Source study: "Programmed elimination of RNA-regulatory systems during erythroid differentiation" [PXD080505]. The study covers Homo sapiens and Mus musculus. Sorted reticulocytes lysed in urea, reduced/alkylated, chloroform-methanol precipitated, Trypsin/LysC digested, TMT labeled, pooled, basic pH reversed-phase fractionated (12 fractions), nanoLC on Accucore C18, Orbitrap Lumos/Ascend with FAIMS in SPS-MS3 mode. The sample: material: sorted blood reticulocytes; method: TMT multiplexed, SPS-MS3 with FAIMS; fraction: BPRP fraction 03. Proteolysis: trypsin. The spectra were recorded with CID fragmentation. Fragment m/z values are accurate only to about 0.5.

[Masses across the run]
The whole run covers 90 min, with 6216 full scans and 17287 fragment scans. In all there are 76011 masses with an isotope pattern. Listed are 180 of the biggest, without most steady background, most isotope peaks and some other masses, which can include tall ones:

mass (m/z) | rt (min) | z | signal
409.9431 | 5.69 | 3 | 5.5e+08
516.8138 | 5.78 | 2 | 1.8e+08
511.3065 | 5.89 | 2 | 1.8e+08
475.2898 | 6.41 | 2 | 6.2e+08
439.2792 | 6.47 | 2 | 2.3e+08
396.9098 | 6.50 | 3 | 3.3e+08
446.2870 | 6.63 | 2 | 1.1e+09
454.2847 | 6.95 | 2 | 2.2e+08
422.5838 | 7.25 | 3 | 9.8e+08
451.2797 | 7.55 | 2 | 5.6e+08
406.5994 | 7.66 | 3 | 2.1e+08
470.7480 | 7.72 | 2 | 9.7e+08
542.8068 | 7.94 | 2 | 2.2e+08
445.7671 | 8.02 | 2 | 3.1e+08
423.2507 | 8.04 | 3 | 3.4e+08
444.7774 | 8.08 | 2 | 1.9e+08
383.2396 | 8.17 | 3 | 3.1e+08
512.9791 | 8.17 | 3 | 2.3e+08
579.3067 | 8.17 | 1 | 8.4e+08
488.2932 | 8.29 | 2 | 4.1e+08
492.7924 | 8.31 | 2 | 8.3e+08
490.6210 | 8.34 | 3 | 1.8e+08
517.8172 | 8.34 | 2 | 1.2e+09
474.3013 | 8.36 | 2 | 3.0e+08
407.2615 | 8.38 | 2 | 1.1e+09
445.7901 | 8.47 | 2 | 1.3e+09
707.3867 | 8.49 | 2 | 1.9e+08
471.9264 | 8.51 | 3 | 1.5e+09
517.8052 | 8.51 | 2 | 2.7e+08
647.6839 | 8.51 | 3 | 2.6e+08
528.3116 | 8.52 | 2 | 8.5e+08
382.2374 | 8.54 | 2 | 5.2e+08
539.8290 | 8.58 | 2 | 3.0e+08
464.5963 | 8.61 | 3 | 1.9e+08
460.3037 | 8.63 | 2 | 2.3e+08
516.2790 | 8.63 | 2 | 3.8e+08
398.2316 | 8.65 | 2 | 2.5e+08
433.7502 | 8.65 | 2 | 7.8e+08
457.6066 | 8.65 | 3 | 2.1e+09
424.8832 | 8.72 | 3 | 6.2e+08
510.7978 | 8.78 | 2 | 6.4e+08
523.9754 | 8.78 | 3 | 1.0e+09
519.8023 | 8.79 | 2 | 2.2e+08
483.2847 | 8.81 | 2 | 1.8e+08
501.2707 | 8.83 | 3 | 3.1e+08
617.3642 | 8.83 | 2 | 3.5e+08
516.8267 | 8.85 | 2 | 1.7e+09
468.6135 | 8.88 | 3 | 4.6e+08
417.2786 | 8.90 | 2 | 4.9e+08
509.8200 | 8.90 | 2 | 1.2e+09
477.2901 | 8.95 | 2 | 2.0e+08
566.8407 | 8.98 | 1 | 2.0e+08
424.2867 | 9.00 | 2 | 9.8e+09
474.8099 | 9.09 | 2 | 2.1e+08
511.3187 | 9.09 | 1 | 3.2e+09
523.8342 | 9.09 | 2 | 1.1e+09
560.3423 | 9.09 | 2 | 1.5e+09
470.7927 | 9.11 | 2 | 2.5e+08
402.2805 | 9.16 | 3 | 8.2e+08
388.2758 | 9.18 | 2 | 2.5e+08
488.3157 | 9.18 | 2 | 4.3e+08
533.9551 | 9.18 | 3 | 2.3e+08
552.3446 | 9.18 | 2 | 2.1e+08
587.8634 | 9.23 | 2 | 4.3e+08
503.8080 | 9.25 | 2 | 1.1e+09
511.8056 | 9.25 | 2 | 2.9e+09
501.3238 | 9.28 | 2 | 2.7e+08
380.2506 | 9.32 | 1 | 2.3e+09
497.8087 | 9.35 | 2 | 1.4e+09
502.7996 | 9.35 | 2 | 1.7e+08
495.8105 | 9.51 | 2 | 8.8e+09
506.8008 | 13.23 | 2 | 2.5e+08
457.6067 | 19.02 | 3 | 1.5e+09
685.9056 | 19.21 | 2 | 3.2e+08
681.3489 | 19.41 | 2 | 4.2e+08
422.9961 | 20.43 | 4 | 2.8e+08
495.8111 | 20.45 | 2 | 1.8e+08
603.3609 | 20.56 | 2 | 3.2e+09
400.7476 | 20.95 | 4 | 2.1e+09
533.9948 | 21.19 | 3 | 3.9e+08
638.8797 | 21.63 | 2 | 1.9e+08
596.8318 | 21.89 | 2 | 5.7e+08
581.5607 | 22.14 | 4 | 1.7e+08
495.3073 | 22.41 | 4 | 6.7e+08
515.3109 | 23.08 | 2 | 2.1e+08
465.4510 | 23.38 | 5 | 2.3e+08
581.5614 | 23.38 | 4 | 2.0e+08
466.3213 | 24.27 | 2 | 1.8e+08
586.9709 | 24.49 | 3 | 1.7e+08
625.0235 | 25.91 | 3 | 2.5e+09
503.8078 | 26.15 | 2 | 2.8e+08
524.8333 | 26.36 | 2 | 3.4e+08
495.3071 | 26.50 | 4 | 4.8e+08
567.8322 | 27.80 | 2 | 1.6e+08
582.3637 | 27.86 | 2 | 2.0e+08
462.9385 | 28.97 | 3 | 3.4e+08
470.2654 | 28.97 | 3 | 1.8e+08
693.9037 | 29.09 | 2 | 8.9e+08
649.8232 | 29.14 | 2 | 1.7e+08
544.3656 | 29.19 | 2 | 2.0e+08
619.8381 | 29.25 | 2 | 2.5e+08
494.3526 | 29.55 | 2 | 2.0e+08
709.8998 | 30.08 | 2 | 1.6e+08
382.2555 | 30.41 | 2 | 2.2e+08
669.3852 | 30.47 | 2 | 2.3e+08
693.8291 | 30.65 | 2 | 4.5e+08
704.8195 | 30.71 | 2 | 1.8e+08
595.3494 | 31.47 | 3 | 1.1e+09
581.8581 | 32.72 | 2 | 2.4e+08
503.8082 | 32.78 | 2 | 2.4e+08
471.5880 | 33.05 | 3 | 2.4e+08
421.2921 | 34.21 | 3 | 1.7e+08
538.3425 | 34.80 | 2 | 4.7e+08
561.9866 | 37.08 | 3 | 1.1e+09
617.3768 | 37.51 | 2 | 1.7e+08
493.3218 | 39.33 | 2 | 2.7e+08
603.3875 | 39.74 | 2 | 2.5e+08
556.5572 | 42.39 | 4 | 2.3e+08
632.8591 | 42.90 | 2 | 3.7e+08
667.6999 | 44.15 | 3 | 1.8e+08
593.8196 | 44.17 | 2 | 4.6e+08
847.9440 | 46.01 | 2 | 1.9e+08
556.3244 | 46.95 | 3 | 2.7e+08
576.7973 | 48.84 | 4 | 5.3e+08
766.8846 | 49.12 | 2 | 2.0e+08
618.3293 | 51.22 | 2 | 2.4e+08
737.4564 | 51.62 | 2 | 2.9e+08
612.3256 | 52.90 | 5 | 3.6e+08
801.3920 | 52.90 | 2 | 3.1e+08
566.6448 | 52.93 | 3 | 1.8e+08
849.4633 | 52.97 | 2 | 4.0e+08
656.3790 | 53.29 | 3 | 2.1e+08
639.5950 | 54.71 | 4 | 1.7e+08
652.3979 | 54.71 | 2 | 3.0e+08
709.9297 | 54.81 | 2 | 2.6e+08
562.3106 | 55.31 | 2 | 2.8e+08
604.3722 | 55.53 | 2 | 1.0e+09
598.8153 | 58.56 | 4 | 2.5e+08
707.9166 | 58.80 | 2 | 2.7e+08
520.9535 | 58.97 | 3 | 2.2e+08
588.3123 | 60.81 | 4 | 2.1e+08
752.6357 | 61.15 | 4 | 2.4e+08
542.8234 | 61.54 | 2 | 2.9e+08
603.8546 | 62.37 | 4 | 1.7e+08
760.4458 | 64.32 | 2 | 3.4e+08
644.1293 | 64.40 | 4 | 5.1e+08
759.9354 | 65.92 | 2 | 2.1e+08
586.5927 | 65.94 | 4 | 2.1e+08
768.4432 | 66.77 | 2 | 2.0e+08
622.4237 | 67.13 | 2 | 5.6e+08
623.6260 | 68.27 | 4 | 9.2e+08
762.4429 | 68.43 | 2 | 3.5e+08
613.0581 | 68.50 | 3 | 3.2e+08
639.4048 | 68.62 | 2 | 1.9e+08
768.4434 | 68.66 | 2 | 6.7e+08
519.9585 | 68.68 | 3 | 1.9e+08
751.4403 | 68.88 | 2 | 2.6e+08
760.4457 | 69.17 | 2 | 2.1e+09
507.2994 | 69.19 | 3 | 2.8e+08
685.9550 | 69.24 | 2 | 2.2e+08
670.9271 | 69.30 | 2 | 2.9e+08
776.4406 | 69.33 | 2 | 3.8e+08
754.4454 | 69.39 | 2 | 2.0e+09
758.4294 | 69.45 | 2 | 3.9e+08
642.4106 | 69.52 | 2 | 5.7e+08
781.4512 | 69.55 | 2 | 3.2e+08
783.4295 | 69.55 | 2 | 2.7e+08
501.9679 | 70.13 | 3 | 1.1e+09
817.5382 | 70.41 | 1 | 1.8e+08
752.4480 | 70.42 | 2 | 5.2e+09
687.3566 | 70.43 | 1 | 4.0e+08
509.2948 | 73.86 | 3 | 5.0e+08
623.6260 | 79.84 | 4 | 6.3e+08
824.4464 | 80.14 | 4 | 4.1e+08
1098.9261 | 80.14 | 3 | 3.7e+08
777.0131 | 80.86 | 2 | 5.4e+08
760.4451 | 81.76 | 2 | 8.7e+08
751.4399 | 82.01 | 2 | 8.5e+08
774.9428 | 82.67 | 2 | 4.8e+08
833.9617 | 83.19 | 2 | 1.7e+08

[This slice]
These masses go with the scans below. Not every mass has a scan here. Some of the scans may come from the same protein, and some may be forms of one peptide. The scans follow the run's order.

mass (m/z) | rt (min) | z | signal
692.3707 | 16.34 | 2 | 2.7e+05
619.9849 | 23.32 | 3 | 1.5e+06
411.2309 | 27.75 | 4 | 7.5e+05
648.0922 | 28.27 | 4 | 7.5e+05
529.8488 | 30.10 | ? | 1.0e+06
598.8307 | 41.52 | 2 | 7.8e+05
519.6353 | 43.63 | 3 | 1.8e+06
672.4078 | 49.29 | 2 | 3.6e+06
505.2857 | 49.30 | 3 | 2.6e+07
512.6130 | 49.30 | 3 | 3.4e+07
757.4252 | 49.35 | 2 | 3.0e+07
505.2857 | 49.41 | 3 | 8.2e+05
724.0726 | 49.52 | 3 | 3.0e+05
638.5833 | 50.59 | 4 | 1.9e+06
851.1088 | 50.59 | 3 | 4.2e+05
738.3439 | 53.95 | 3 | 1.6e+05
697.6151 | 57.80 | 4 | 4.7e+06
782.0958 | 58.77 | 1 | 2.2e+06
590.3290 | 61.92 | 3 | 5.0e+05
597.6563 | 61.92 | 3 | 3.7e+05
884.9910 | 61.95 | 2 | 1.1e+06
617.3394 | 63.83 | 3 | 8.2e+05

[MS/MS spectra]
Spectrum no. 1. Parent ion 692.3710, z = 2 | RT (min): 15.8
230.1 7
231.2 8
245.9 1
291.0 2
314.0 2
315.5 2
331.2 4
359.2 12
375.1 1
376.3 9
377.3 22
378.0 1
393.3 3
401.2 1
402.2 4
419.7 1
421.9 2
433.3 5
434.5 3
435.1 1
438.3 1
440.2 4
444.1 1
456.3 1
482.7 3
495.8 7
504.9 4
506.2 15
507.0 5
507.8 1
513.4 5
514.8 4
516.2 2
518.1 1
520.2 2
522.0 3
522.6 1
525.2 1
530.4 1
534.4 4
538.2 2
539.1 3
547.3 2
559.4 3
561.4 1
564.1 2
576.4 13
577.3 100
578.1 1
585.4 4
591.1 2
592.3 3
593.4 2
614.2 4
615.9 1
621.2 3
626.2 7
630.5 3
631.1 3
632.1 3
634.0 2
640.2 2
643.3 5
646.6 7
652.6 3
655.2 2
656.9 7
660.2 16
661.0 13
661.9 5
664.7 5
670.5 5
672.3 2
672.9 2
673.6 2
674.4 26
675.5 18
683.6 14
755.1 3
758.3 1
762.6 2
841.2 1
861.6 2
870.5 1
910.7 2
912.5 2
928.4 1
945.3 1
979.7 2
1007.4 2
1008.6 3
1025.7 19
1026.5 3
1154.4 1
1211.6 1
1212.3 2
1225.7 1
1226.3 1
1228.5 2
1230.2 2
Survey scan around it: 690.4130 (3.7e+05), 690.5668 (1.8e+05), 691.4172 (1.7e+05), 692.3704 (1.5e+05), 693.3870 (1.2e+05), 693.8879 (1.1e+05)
Peak labels:
376.3	y1
626.2	y3
1025.7	y7
359.2	b1
331.2	a1
683.6	parent-H2O++
1026.5	y7 isotope
Peptide: (+229.16)-EPGNMSYK(+229.16)
Estimated confidence: 90%
Not ruled out: none close
Source protein: Huntingtin (Htt, P42859)

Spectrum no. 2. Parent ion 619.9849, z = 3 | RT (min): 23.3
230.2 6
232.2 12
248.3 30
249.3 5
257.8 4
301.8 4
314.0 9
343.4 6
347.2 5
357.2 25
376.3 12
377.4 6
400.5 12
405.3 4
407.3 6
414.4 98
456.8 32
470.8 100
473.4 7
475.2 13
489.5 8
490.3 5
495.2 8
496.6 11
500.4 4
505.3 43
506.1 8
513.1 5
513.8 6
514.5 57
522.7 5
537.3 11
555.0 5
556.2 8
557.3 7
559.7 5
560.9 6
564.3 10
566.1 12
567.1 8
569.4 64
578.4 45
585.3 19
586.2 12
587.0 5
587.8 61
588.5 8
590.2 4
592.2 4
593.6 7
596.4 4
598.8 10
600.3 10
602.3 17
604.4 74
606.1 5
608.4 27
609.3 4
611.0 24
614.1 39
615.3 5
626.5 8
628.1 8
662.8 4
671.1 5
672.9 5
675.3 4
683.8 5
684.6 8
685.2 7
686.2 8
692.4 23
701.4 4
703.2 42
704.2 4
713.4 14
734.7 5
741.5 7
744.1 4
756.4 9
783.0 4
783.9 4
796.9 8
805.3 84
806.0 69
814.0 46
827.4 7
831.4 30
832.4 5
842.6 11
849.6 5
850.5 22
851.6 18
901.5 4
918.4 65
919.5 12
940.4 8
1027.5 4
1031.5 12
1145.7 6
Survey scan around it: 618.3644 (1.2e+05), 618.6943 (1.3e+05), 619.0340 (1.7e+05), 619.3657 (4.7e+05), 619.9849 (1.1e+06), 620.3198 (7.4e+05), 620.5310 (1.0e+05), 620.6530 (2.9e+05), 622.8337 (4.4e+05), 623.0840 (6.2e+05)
Peak labels:
232.2	y2
347.2	y3
475.2	y4
604.4	y5
703.2	y6
831.4	y7
918.4	y8
1031.5	y9
1145.7	y10
672.9	y12++
741.5	y13++
585.3	b3
713.4	b4
357.2	b4++
827.4	b5
414.4	b5++
470.8	b6++
1027.5	b7
578.4	b8++
628.1	b9++
692.4	b10++
756.4	b11++
814.0	b12++
842.6	b13++
564.3	y10-H2O++
505.3	b7-H2O++
569.4	b8-H2O++
514.5	b7++ or b2
614.1	parent-H2O+++
704.2	y6 isotope
832.4	y7 isotope
919.5	y8 isotope
Peptide: (+229.16)-FHAQNLSQVEQDGR
Estimated confidence: 99%
Not ruled out: none close
Source protein: Beta-2 adrenergic receptor (Adrb2, P18762)

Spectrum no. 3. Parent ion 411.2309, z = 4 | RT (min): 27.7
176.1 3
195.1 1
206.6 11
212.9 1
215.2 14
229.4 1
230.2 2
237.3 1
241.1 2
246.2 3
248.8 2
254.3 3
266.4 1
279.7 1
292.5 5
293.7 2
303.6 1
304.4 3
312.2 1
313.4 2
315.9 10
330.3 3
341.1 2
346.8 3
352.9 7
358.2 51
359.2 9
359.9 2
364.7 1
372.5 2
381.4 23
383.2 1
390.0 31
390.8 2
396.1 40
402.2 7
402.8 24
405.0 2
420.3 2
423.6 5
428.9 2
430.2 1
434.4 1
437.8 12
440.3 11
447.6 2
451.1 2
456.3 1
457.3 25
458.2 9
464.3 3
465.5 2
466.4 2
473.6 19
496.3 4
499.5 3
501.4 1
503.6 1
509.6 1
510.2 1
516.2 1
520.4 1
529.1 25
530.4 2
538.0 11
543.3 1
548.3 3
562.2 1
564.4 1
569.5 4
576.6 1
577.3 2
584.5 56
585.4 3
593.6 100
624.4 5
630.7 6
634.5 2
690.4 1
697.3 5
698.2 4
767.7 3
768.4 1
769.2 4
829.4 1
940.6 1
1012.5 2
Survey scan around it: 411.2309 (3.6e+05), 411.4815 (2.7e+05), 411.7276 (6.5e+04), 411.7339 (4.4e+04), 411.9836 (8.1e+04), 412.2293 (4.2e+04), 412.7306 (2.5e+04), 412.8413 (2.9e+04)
Peak labels:
246.2	y2
496.3	y4
624.4	y5
381.4	y6++
437.8	y7++
473.6	y8++
315.9	y8+++
529.1	y9++
593.6	y10++
396.1	y10+++
358.2	b1
457.3	b2
697.3	b4
584.5	y10-H2O++
390.0	y10-H2O+++
440.3	b2-NH3
330.3	a1
359.2	b1 isotope
458.2	b2 isotope
Peptide: (+229.16)-QVEE(-18.01)ALHQLHAR
Estimated confidence: 70%
Not ruled out: (+229.16)-QVE(-18.01)EALHQLHAR, probability 20%
Positional isomers that this scan does not fully resolve.
Source protein: 26S proteasome non-ATPase regulatory subunit 9 (Psmd9, Q9CR00)

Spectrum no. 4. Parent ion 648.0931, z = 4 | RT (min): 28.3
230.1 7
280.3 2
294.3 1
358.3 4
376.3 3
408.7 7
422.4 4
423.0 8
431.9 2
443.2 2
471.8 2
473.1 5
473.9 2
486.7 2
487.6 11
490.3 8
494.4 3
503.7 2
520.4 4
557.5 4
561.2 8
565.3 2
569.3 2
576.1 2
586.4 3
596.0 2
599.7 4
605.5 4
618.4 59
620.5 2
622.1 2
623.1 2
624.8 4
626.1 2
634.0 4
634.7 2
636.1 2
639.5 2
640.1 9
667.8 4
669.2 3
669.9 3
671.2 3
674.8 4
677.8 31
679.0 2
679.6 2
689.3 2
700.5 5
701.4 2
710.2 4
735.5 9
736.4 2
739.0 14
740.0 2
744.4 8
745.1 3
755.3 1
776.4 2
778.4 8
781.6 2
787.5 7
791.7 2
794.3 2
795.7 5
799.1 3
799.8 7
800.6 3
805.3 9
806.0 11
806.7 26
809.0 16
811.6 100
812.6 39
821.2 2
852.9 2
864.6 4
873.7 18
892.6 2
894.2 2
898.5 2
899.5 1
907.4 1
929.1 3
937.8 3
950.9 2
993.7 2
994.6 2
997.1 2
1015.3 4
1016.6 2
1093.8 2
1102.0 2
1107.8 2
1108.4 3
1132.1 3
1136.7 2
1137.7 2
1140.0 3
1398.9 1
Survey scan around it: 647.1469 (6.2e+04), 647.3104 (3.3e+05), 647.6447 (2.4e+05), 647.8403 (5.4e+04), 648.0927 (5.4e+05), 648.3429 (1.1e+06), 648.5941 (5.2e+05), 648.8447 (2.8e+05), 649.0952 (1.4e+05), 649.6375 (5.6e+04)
Peak labels: nothing assigned
Peptide: no confident match

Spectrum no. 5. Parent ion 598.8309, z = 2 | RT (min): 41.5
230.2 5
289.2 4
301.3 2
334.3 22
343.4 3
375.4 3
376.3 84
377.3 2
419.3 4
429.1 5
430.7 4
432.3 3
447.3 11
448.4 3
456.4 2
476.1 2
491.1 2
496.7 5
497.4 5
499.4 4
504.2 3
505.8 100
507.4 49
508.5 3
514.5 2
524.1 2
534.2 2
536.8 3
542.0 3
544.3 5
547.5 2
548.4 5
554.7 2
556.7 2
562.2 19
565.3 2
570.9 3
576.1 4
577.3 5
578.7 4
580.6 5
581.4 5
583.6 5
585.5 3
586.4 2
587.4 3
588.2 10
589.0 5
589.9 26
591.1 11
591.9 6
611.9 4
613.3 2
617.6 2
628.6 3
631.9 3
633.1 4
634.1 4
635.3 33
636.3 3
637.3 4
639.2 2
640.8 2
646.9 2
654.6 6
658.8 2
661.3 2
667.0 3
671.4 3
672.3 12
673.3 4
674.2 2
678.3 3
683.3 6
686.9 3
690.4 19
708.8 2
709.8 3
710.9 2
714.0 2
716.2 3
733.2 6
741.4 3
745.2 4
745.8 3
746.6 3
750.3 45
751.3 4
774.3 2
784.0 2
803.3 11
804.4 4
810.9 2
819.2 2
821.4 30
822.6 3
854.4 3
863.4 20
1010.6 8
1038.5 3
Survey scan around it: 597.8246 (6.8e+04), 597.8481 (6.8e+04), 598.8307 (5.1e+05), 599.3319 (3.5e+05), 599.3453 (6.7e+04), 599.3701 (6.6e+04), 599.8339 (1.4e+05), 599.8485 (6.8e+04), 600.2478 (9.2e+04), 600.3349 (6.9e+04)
Peak labels:
376.3	y1
507.4	y2
635.3	y3
750.3	y4
863.4	y5
1010.6	y6
505.8	y6++
334.3	b3
447.3	b4
562.2	b5
690.4	b6
821.4	b7
544.3	b5-H2O
672.3	b6-H2O
803.3	b7-H2O
589.9	parent-H2O++
377.3	y1 isotope
448.4	b4 isotope
508.5	y2 isotope
636.3	y3 isotope
751.3	y4 isotope
822.6	b7 isotope
Peptide: SVFLDQMK(+229.16)
Estimated confidence: 99%
Not ruled out: none close
Source protein: eIF5-mimic protein 1 (Bzw2, Q91VK1)

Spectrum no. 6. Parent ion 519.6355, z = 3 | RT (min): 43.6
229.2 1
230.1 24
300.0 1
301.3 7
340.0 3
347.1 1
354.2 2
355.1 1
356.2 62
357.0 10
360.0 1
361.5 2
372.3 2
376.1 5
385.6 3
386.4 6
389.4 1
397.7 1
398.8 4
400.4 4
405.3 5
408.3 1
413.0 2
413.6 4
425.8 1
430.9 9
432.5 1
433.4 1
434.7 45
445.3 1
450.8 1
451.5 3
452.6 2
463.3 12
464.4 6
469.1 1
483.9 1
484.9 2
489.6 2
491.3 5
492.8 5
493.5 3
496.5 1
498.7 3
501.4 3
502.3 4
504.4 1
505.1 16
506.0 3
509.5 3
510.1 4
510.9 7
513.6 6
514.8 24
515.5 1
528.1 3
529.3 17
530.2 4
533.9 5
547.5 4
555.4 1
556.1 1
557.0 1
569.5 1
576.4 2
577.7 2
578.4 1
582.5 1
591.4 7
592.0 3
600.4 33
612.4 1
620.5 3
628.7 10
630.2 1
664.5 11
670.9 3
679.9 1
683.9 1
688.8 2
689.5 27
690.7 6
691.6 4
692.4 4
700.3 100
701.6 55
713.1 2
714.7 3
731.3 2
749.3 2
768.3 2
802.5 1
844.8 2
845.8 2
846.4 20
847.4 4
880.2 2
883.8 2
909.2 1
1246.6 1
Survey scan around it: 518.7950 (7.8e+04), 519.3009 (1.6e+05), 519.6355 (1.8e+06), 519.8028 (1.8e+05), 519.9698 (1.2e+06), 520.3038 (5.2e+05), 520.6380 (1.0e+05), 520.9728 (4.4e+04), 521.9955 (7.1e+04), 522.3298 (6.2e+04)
Peak labels:
376.1	y1
463.3	y2
689.5	y4
514.8	y7++
628.7	y9++
301.3	b1
400.4	b2
529.3	b3
731.3	b5
434.7	b6++
491.3	b7++
591.4	b9++
501.4	a3
530.2	b3 isotope
Peptide: (+229.16)-AVETTDIISK(+229.16) + a sodium ion in place of a proton (+21.982 Da) (site open)
Estimated confidence: 90%
Not ruled out: none close
Source protein: Serine/threonine-protein phosphatase PGAM5, mitochondrial (Pgam5, Q8BX10)

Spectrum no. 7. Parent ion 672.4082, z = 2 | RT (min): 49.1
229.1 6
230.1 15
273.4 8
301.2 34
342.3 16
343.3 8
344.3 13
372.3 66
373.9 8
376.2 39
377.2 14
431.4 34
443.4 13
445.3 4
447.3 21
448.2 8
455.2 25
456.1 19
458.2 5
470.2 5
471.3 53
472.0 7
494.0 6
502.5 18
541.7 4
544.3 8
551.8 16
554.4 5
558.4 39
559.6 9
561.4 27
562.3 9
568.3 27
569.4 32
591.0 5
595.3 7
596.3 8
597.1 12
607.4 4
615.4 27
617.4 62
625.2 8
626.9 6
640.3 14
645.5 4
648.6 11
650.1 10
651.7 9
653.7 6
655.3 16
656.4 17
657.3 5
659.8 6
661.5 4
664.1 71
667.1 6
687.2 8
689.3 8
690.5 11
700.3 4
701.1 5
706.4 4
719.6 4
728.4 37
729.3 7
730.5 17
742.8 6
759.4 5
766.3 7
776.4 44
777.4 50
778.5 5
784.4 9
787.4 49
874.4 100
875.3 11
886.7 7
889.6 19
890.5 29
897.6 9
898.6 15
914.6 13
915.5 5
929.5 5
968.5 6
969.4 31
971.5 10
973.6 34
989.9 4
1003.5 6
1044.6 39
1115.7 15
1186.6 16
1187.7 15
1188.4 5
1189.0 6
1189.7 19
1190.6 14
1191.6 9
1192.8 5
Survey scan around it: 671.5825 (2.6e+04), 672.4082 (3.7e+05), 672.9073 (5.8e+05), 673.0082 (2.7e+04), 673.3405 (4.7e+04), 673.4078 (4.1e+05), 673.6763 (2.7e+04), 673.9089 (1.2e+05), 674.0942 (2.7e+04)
Peak labels:
376.2	y1
447.3	y2
561.4	y3
689.3	y4
776.4	y5
889.6	y6
445.3	y6++
1115.7	y8
558.4	y8++
229.1	b2
342.3	b3
455.2	b4
568.3	b5
655.3	b6
897.6	b8
968.5	b9
544.3	y3-NH3
759.4	y5-NH3
766.3	b7-NH3
377.2	y1 isotope
448.2	y2 isotope
562.3	y3 isotope
Peptide: DILLISQNAK(+229.16)
Estimated confidence: 99%
Not ruled out: none close

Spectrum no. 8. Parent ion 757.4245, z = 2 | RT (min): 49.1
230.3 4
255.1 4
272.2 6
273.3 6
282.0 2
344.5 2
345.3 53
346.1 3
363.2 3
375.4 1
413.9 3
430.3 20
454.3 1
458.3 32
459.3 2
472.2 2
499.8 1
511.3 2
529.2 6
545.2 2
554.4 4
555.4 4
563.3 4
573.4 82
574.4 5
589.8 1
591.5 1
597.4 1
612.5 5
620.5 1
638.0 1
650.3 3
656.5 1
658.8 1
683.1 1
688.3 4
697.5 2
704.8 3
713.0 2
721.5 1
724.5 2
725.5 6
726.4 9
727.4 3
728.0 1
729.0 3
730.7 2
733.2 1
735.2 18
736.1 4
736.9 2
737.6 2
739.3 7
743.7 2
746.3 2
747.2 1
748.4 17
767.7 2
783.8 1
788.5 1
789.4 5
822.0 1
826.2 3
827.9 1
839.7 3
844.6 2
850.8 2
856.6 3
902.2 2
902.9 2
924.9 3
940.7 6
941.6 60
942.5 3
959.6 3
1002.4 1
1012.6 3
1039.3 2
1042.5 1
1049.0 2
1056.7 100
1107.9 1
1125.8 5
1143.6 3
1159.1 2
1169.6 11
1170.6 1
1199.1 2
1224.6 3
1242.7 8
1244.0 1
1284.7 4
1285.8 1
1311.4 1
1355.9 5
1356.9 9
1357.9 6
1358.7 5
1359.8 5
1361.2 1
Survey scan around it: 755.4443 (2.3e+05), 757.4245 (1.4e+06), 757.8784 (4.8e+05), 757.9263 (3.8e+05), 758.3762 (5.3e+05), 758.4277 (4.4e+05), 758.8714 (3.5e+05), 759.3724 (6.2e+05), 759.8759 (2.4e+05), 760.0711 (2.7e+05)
Peak labels:
272.2	y2
472.2	y4
573.4	y5
688.3	y6
789.4	y7
959.6	y9
1056.7	y10
1169.6	y11
345.3	b1
458.3	b2
612.5	b4
725.5	b5
941.6	b7
1143.6	b9
1242.7	b10
1224.6	b10-H2O
430.3	a2
748.4	parent-H2O++
459.3	b2 isotope
574.4	y5 isotope
1170.6	y11 isotope
Peptide: (+229.16)-DIPGLTDTTVPR
Estimated confidence: 99%
Not ruled out: none close
Source protein: Small ribosomal subunit protein eS6 (Rps6, P62754)

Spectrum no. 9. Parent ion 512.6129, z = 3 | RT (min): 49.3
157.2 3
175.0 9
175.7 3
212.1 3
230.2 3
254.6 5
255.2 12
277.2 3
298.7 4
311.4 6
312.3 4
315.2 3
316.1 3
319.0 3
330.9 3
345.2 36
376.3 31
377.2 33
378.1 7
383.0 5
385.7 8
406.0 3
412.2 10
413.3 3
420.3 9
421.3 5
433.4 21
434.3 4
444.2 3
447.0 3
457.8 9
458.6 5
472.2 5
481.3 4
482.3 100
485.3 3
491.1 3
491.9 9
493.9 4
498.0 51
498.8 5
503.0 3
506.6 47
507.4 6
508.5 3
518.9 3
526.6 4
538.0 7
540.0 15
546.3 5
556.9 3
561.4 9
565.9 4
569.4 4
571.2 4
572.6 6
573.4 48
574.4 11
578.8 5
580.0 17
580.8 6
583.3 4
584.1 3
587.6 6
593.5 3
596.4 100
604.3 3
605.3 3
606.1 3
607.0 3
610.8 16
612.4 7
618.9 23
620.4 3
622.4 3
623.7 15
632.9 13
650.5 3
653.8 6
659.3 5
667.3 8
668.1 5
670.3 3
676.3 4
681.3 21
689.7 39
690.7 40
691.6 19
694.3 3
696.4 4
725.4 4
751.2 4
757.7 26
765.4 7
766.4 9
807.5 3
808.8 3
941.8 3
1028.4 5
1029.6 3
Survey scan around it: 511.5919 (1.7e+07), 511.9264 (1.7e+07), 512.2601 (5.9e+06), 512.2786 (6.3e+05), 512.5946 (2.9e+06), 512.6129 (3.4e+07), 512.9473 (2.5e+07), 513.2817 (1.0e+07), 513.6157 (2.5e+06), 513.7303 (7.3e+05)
Compared with scan 8, this peptide measures about 21.98 Da heavier. Recurring here: that scan's b1, b4, b5 and y5.
Peak labels:
175.0	y1
573.4	y5
540.0	y10++
596.4	y11++
345.2	b1
612.4	b4
725.4	b5
482.3	b7++
632.9	b10++
681.3	b11++
255.2	y2-NH3
623.7	b10-H2O++
506.6	parent-H2O+++
574.4	y5 isotope
Peptide: (+229.16)-DIPGLTDTTVPR + a sodium ion in place of a proton (+21.982 Da) (site open)
Estimated confidence: 90%
Not ruled out: none close
Source protein: Small ribosomal subunit protein eS6 (Rps6, P62754)

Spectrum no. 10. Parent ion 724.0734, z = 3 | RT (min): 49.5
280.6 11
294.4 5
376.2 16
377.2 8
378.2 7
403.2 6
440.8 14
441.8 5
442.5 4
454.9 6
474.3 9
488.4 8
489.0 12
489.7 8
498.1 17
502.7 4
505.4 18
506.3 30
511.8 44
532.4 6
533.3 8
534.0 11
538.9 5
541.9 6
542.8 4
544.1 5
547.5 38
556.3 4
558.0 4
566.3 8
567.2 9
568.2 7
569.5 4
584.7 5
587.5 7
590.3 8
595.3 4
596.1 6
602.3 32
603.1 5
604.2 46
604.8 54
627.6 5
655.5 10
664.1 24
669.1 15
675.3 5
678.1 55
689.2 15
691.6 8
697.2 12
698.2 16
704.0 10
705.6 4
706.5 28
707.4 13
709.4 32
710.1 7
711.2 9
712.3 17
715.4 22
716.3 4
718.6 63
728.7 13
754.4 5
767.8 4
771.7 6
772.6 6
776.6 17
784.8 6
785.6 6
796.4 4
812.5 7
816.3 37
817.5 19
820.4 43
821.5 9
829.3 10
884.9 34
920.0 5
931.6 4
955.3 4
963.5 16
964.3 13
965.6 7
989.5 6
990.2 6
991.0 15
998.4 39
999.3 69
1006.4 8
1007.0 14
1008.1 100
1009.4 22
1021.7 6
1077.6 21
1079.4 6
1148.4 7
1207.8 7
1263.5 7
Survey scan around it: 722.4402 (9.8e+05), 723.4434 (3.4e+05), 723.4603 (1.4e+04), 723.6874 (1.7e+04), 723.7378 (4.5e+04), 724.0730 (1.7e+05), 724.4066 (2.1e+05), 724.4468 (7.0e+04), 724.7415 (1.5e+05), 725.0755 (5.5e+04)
Peak labels:
403.2	y3
602.3	y5
715.4	y6
816.3	y7
963.5	y8
1077.6	y9
711.2	y13++
587.5	b1
511.8	b5++
547.5	b6++
1207.8	b7
604.8	b7++
678.1	b8++
728.7	b9++
820.4	b11++
884.9	b12++
998.4	b14++
603.1	y5 isotope
716.3	y6 isotope
817.5	y7 isotope
Peptide: (+229.16)-K(+229.16)YGTNANFTLAQLDR
Estimated confidence: 99%
Not ruled out: none close
Source protein: Putative gag-pol protein (gag-pol, A0A346I7J8)

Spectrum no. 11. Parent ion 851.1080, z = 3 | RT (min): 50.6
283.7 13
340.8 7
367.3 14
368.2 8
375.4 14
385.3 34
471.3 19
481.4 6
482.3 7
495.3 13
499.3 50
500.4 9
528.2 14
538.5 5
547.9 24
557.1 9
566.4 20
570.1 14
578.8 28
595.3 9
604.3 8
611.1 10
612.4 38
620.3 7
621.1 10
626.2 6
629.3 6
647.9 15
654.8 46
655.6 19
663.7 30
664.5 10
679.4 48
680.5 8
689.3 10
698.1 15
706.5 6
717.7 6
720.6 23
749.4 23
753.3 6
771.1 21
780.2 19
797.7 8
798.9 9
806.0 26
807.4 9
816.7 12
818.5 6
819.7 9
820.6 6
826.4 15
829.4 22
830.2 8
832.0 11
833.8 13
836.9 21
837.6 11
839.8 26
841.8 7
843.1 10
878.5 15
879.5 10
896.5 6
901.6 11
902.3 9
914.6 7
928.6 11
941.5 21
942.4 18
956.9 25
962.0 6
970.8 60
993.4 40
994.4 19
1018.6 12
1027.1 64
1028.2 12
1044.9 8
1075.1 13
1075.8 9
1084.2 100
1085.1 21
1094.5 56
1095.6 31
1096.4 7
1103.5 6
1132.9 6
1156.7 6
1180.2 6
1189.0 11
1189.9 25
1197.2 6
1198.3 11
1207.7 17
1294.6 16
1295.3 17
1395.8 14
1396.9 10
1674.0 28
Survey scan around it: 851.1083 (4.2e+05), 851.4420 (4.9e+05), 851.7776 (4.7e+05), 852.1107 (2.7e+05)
Peak labels:
385.3	y3
499.3	y4
612.4	y5
375.4	y6++
878.5	y7
1094.5	y9
547.9	y9++
1207.7	y10
604.3	y10++
1294.6	y11
647.9	y11++
1395.8	y12
806.0	y14++
495.3	b2
566.4	b3
283.7	b3++
679.4	b4
826.4	b5
941.5	b6
471.3	b6++
528.2	b7++
1156.7	b8
578.8	b8++
629.3	b9++
780.2	b12++
837.6	b13++
902.3	b14++
970.8	b15++
1027.1	b16++
1084.2	b17++
1189.0	b19++
481.4	y4-H2O
482.3	y4-NH3
720.6	b11-H2O++
771.1	b12-H2O++
1075.1	b17-H2O++
1180.2	b19-H2O++
367.3	b1 or y3-H2O
595.3	y5-NH3 or y10-H2O++
749.4	y6 or y13++
993.4	y8 or y17++
500.4	y4 isotope
680.5	b4 isotope
879.5	y7 isotope
1095.6	y9 isotope
1396.9	y12 isotope
Peptide: (+229.16)-HQAIFDNTTSLTDEHLNPIR
Estimated confidence: 99%
Not ruled out: none close
Source protein: Receptor-interacting serine/threonine-protein kinase 1 (Ripk1, Q60855)

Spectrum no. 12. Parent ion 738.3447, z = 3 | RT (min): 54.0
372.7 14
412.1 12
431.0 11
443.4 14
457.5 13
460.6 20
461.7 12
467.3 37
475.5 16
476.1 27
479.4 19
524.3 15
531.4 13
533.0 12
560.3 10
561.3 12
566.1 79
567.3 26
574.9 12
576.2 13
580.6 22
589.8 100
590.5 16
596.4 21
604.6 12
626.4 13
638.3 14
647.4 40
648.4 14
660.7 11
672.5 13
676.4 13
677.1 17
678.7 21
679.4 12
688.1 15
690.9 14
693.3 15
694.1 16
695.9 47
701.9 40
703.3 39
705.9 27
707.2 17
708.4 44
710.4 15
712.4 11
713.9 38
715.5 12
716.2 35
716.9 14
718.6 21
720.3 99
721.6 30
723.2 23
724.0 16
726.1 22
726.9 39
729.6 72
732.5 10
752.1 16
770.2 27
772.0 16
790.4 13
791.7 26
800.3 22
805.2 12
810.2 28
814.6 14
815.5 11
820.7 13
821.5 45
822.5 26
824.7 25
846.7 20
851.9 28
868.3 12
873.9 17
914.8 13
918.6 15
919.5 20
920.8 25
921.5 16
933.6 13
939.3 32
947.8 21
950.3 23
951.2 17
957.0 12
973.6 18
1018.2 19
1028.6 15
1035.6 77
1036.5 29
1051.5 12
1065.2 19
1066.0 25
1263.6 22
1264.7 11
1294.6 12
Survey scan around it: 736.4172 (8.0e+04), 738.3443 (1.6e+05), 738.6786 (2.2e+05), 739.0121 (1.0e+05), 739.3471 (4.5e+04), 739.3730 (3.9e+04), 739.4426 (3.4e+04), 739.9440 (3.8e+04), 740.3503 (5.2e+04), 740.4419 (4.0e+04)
Peak labels:
703.3	y6
790.4	y7
950.3	y8
589.8	y10++
647.4	y11++
708.4	b4
821.5	b5
1035.6	b7
574.9	b8++
712.4	b10++
824.7	b12++
561.3	b3-H2O
566.1	b8-H2O++ or y5
868.3	y15++ or b13++
822.5	b5 isotope
951.2	y8 isotope
1036.5	b7 isotope
Peptide: (+229.16)-FTTELVDLDC(+57.02)SHSC(+57.02)SGR
Estimated confidence: 99%
Not ruled out: none close
Source protein: Ankyrin repeat and LEM domain-containing protein 2 (Ankle2, Q6P1H6)

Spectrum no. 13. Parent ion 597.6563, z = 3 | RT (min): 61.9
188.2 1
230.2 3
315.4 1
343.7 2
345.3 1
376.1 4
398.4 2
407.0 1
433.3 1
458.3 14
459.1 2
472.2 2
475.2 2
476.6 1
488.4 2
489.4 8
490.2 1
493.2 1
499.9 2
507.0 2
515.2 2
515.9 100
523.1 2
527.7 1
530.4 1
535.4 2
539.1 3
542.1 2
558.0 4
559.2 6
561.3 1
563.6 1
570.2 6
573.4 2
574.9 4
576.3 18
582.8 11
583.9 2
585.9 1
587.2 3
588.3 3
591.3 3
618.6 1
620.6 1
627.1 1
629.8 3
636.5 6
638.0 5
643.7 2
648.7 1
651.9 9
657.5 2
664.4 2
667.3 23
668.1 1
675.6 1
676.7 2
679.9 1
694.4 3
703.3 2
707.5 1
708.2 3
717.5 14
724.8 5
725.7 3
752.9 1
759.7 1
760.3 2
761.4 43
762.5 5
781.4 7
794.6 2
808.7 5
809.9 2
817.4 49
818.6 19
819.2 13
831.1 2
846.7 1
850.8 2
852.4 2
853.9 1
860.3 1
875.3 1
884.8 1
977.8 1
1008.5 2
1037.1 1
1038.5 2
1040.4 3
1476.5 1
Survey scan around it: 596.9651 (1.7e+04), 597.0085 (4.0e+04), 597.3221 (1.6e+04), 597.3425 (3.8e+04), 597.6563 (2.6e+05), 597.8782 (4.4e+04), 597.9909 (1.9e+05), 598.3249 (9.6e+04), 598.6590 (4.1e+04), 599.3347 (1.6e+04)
Peak labels:
376.1	y1
489.4	y2
515.9	y6++
573.4	y7++
667.3	y9++
724.8	y10++
458.3	b2
761.4	b5
576.3	b8++
651.9	b9++
507.0	y6-H2O++
459.1	b2 isotope
490.2	y2 isotope
762.5	b5 isotope
Peptide: (+229.16)-LDSTDIYNELK(+229.16) + a sodium ion in place of a proton (+21.982 Da) (site open)
Estimated confidence: 90%
Not ruled out: none close
Source protein: Tripeptidyl-peptidase 2 (Tpp2, Q64514)

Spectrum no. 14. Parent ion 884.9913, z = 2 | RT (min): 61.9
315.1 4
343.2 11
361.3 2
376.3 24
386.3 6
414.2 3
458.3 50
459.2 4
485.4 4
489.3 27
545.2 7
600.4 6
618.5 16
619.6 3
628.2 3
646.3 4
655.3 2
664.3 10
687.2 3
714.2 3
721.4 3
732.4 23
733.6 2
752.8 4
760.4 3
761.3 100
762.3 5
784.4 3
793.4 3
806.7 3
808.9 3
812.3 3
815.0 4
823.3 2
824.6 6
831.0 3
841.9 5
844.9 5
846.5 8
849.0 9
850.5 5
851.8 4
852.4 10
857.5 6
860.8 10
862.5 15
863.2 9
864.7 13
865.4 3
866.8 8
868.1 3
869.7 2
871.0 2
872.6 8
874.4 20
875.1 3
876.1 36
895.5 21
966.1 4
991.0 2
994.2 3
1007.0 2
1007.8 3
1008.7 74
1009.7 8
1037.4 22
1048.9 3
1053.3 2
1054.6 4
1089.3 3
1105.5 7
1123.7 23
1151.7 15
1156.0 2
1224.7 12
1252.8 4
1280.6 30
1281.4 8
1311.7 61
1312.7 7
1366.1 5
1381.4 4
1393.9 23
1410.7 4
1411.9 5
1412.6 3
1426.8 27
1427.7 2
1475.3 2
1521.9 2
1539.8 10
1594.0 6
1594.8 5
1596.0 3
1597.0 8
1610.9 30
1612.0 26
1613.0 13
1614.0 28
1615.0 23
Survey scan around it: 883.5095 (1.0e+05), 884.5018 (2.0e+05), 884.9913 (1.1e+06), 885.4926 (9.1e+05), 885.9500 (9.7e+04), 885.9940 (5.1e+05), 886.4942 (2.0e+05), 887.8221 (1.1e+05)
Against scan 13, this peptide measures about 21.98 Da lighter. Recurring here: scan 13's b2, b5, y1 and y2.
Peak labels:
376.3	y1
489.3	y2
618.5	y3
732.4	y4
895.5	y5
1008.7	y6
1123.7	y7
1224.7	y8
1311.7	y9
1426.8	y10
343.2	b1
458.3	b2
761.3	b5
874.4	b6
1151.7	b8
1280.6	b9
1393.9	b10
600.4	y3-H2O
846.5	a6
876.1	parent-H2O++
459.2	b2 isotope
619.6	y3 isotope
733.6	y4 isotope
762.3	b5 isotope
1009.7	y6 isotope
1281.4	b9 isotope
1312.7	y9 isotope
1427.7	y10 isotope
Peptide: (+229.16)-LDSTDIYNELK(+229.16)
Estimated confidence: 99%
Not ruled out: none close
Source protein: Tripeptidyl-peptidase 2 (Tpp2, Q64514)

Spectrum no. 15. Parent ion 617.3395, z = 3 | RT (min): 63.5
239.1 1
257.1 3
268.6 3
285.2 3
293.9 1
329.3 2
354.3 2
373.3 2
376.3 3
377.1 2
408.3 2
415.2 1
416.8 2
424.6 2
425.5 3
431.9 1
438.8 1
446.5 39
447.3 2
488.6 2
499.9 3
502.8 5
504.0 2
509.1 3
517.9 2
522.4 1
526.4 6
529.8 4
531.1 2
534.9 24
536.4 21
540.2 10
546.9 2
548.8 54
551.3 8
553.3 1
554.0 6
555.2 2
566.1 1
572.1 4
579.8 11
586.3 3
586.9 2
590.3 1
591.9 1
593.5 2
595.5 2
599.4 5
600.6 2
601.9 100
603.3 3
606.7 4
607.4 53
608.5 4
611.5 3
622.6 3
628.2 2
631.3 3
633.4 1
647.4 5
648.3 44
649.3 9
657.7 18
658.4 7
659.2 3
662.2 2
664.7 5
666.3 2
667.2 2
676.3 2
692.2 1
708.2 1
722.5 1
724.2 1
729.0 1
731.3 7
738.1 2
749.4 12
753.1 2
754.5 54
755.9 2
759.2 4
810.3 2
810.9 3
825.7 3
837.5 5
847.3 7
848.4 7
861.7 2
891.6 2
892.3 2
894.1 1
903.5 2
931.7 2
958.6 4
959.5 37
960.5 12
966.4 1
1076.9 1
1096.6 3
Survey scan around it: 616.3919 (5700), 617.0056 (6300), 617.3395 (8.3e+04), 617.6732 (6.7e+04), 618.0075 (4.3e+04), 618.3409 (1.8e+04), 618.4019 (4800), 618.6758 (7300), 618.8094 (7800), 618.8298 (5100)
Peak labels:
376.3	y1
536.4	y2
607.4	y3
754.5	y4
891.6	y5
446.5	y5++
502.8	y6++
551.3	y7++
601.9	y8++
648.3	b4
749.4	b5
959.5	b7
1096.6	b8
548.8	b8++
657.7	b10++
608.5	y3 isotope
649.3	b4 isotope
960.5	b7 isotope
Peptide: (+229.16)-VGFDTPLHFAC(+57.02)K(+229.16)
Estimated confidence: 99%
Not ruled out: none close
Source protein: Ankyrin repeat and LEM domain-containing protein 2 (Ankle2, Q6P1H6)

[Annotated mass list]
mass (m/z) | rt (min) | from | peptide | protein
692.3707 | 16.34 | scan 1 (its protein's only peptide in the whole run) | (+229.16)-EPGNMSYK(+229.16) | Htt (rests on one peptide)
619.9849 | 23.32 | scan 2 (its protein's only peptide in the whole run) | (+229.16)-FHAQNLSQVEQDGR | Adrb2 (rests on one peptide)
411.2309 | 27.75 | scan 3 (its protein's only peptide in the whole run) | (+229.16)-QVEE(-18.01)ALHQLHAR (site uncertain) | Psmd9 (rests on one peptide)
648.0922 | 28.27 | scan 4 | unknown | -
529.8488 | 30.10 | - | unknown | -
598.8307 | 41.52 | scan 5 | SVFLDQMK(+229.16) | Bzw2
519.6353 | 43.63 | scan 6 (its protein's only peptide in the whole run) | (+229.16)-AVETTDIISK(+229.16) and a sodium ion in place of a proton (+21.982 Da), position not fixed by the fragments | Pgam5 (rests on one peptide)
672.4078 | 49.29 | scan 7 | DILLISQNAK(+229.16) | -
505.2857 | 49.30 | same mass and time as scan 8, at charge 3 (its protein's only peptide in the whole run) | (+229.16)-DIPGLTDTTVPR | Rps6 (rests on one peptide)
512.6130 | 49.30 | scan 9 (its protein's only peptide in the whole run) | (+229.16)-DIPGLTDTTVPR plus a sodium ion in place of a proton (+21.982 Da), site not determined | Rps6 (rests on one peptide)
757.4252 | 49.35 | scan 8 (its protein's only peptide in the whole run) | (+229.16)-DIPGLTDTTVPR | Rps6 (rests on one peptide)
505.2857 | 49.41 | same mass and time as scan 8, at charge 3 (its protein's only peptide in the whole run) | (+229.16)-DIPGLTDTTVPR | Rps6 (rests on one peptide)
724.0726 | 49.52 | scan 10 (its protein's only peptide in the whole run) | (+229.16)-K(+229.16)YGTNANFTLAQLDR | gag-pol (rests on one peptide)
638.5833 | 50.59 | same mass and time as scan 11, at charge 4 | (+229.16)-HQAIFDNTTSLTDEHLNPIR | Ripk1
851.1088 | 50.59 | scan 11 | (+229.16)-HQAIFDNTTSLTDEHLNPIR | Ripk1
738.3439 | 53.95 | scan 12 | (+229.16)-FTTELVDLDC(+57.02)SHSC(+57.02)SGR | Ankle2
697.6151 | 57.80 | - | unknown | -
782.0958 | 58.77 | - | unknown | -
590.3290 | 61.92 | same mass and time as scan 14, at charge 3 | (+229.16)-LDSTDIYNELK(+229.16) | Tpp2
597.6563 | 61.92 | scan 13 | (+229.16)-LDSTDIYNELK(+229.16) + a sodium ion in place of a proton (+21.982 Da) (site open) | Tpp2
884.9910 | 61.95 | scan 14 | (+229.16)-LDSTDIYNELK(+229.16) | Tpp2
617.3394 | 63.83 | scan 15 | (+229.16)-VGFDTPLHFAC(+57.02)K(+229.16) | Ankle2

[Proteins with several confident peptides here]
- Scans 12 and 15: 2 peptides of Ankyrin repeat and LEM domain-containing protein 2 (Ankle2, Q6P1H6). These scans cover residues 418-429 and 902-918 of its 964 residues.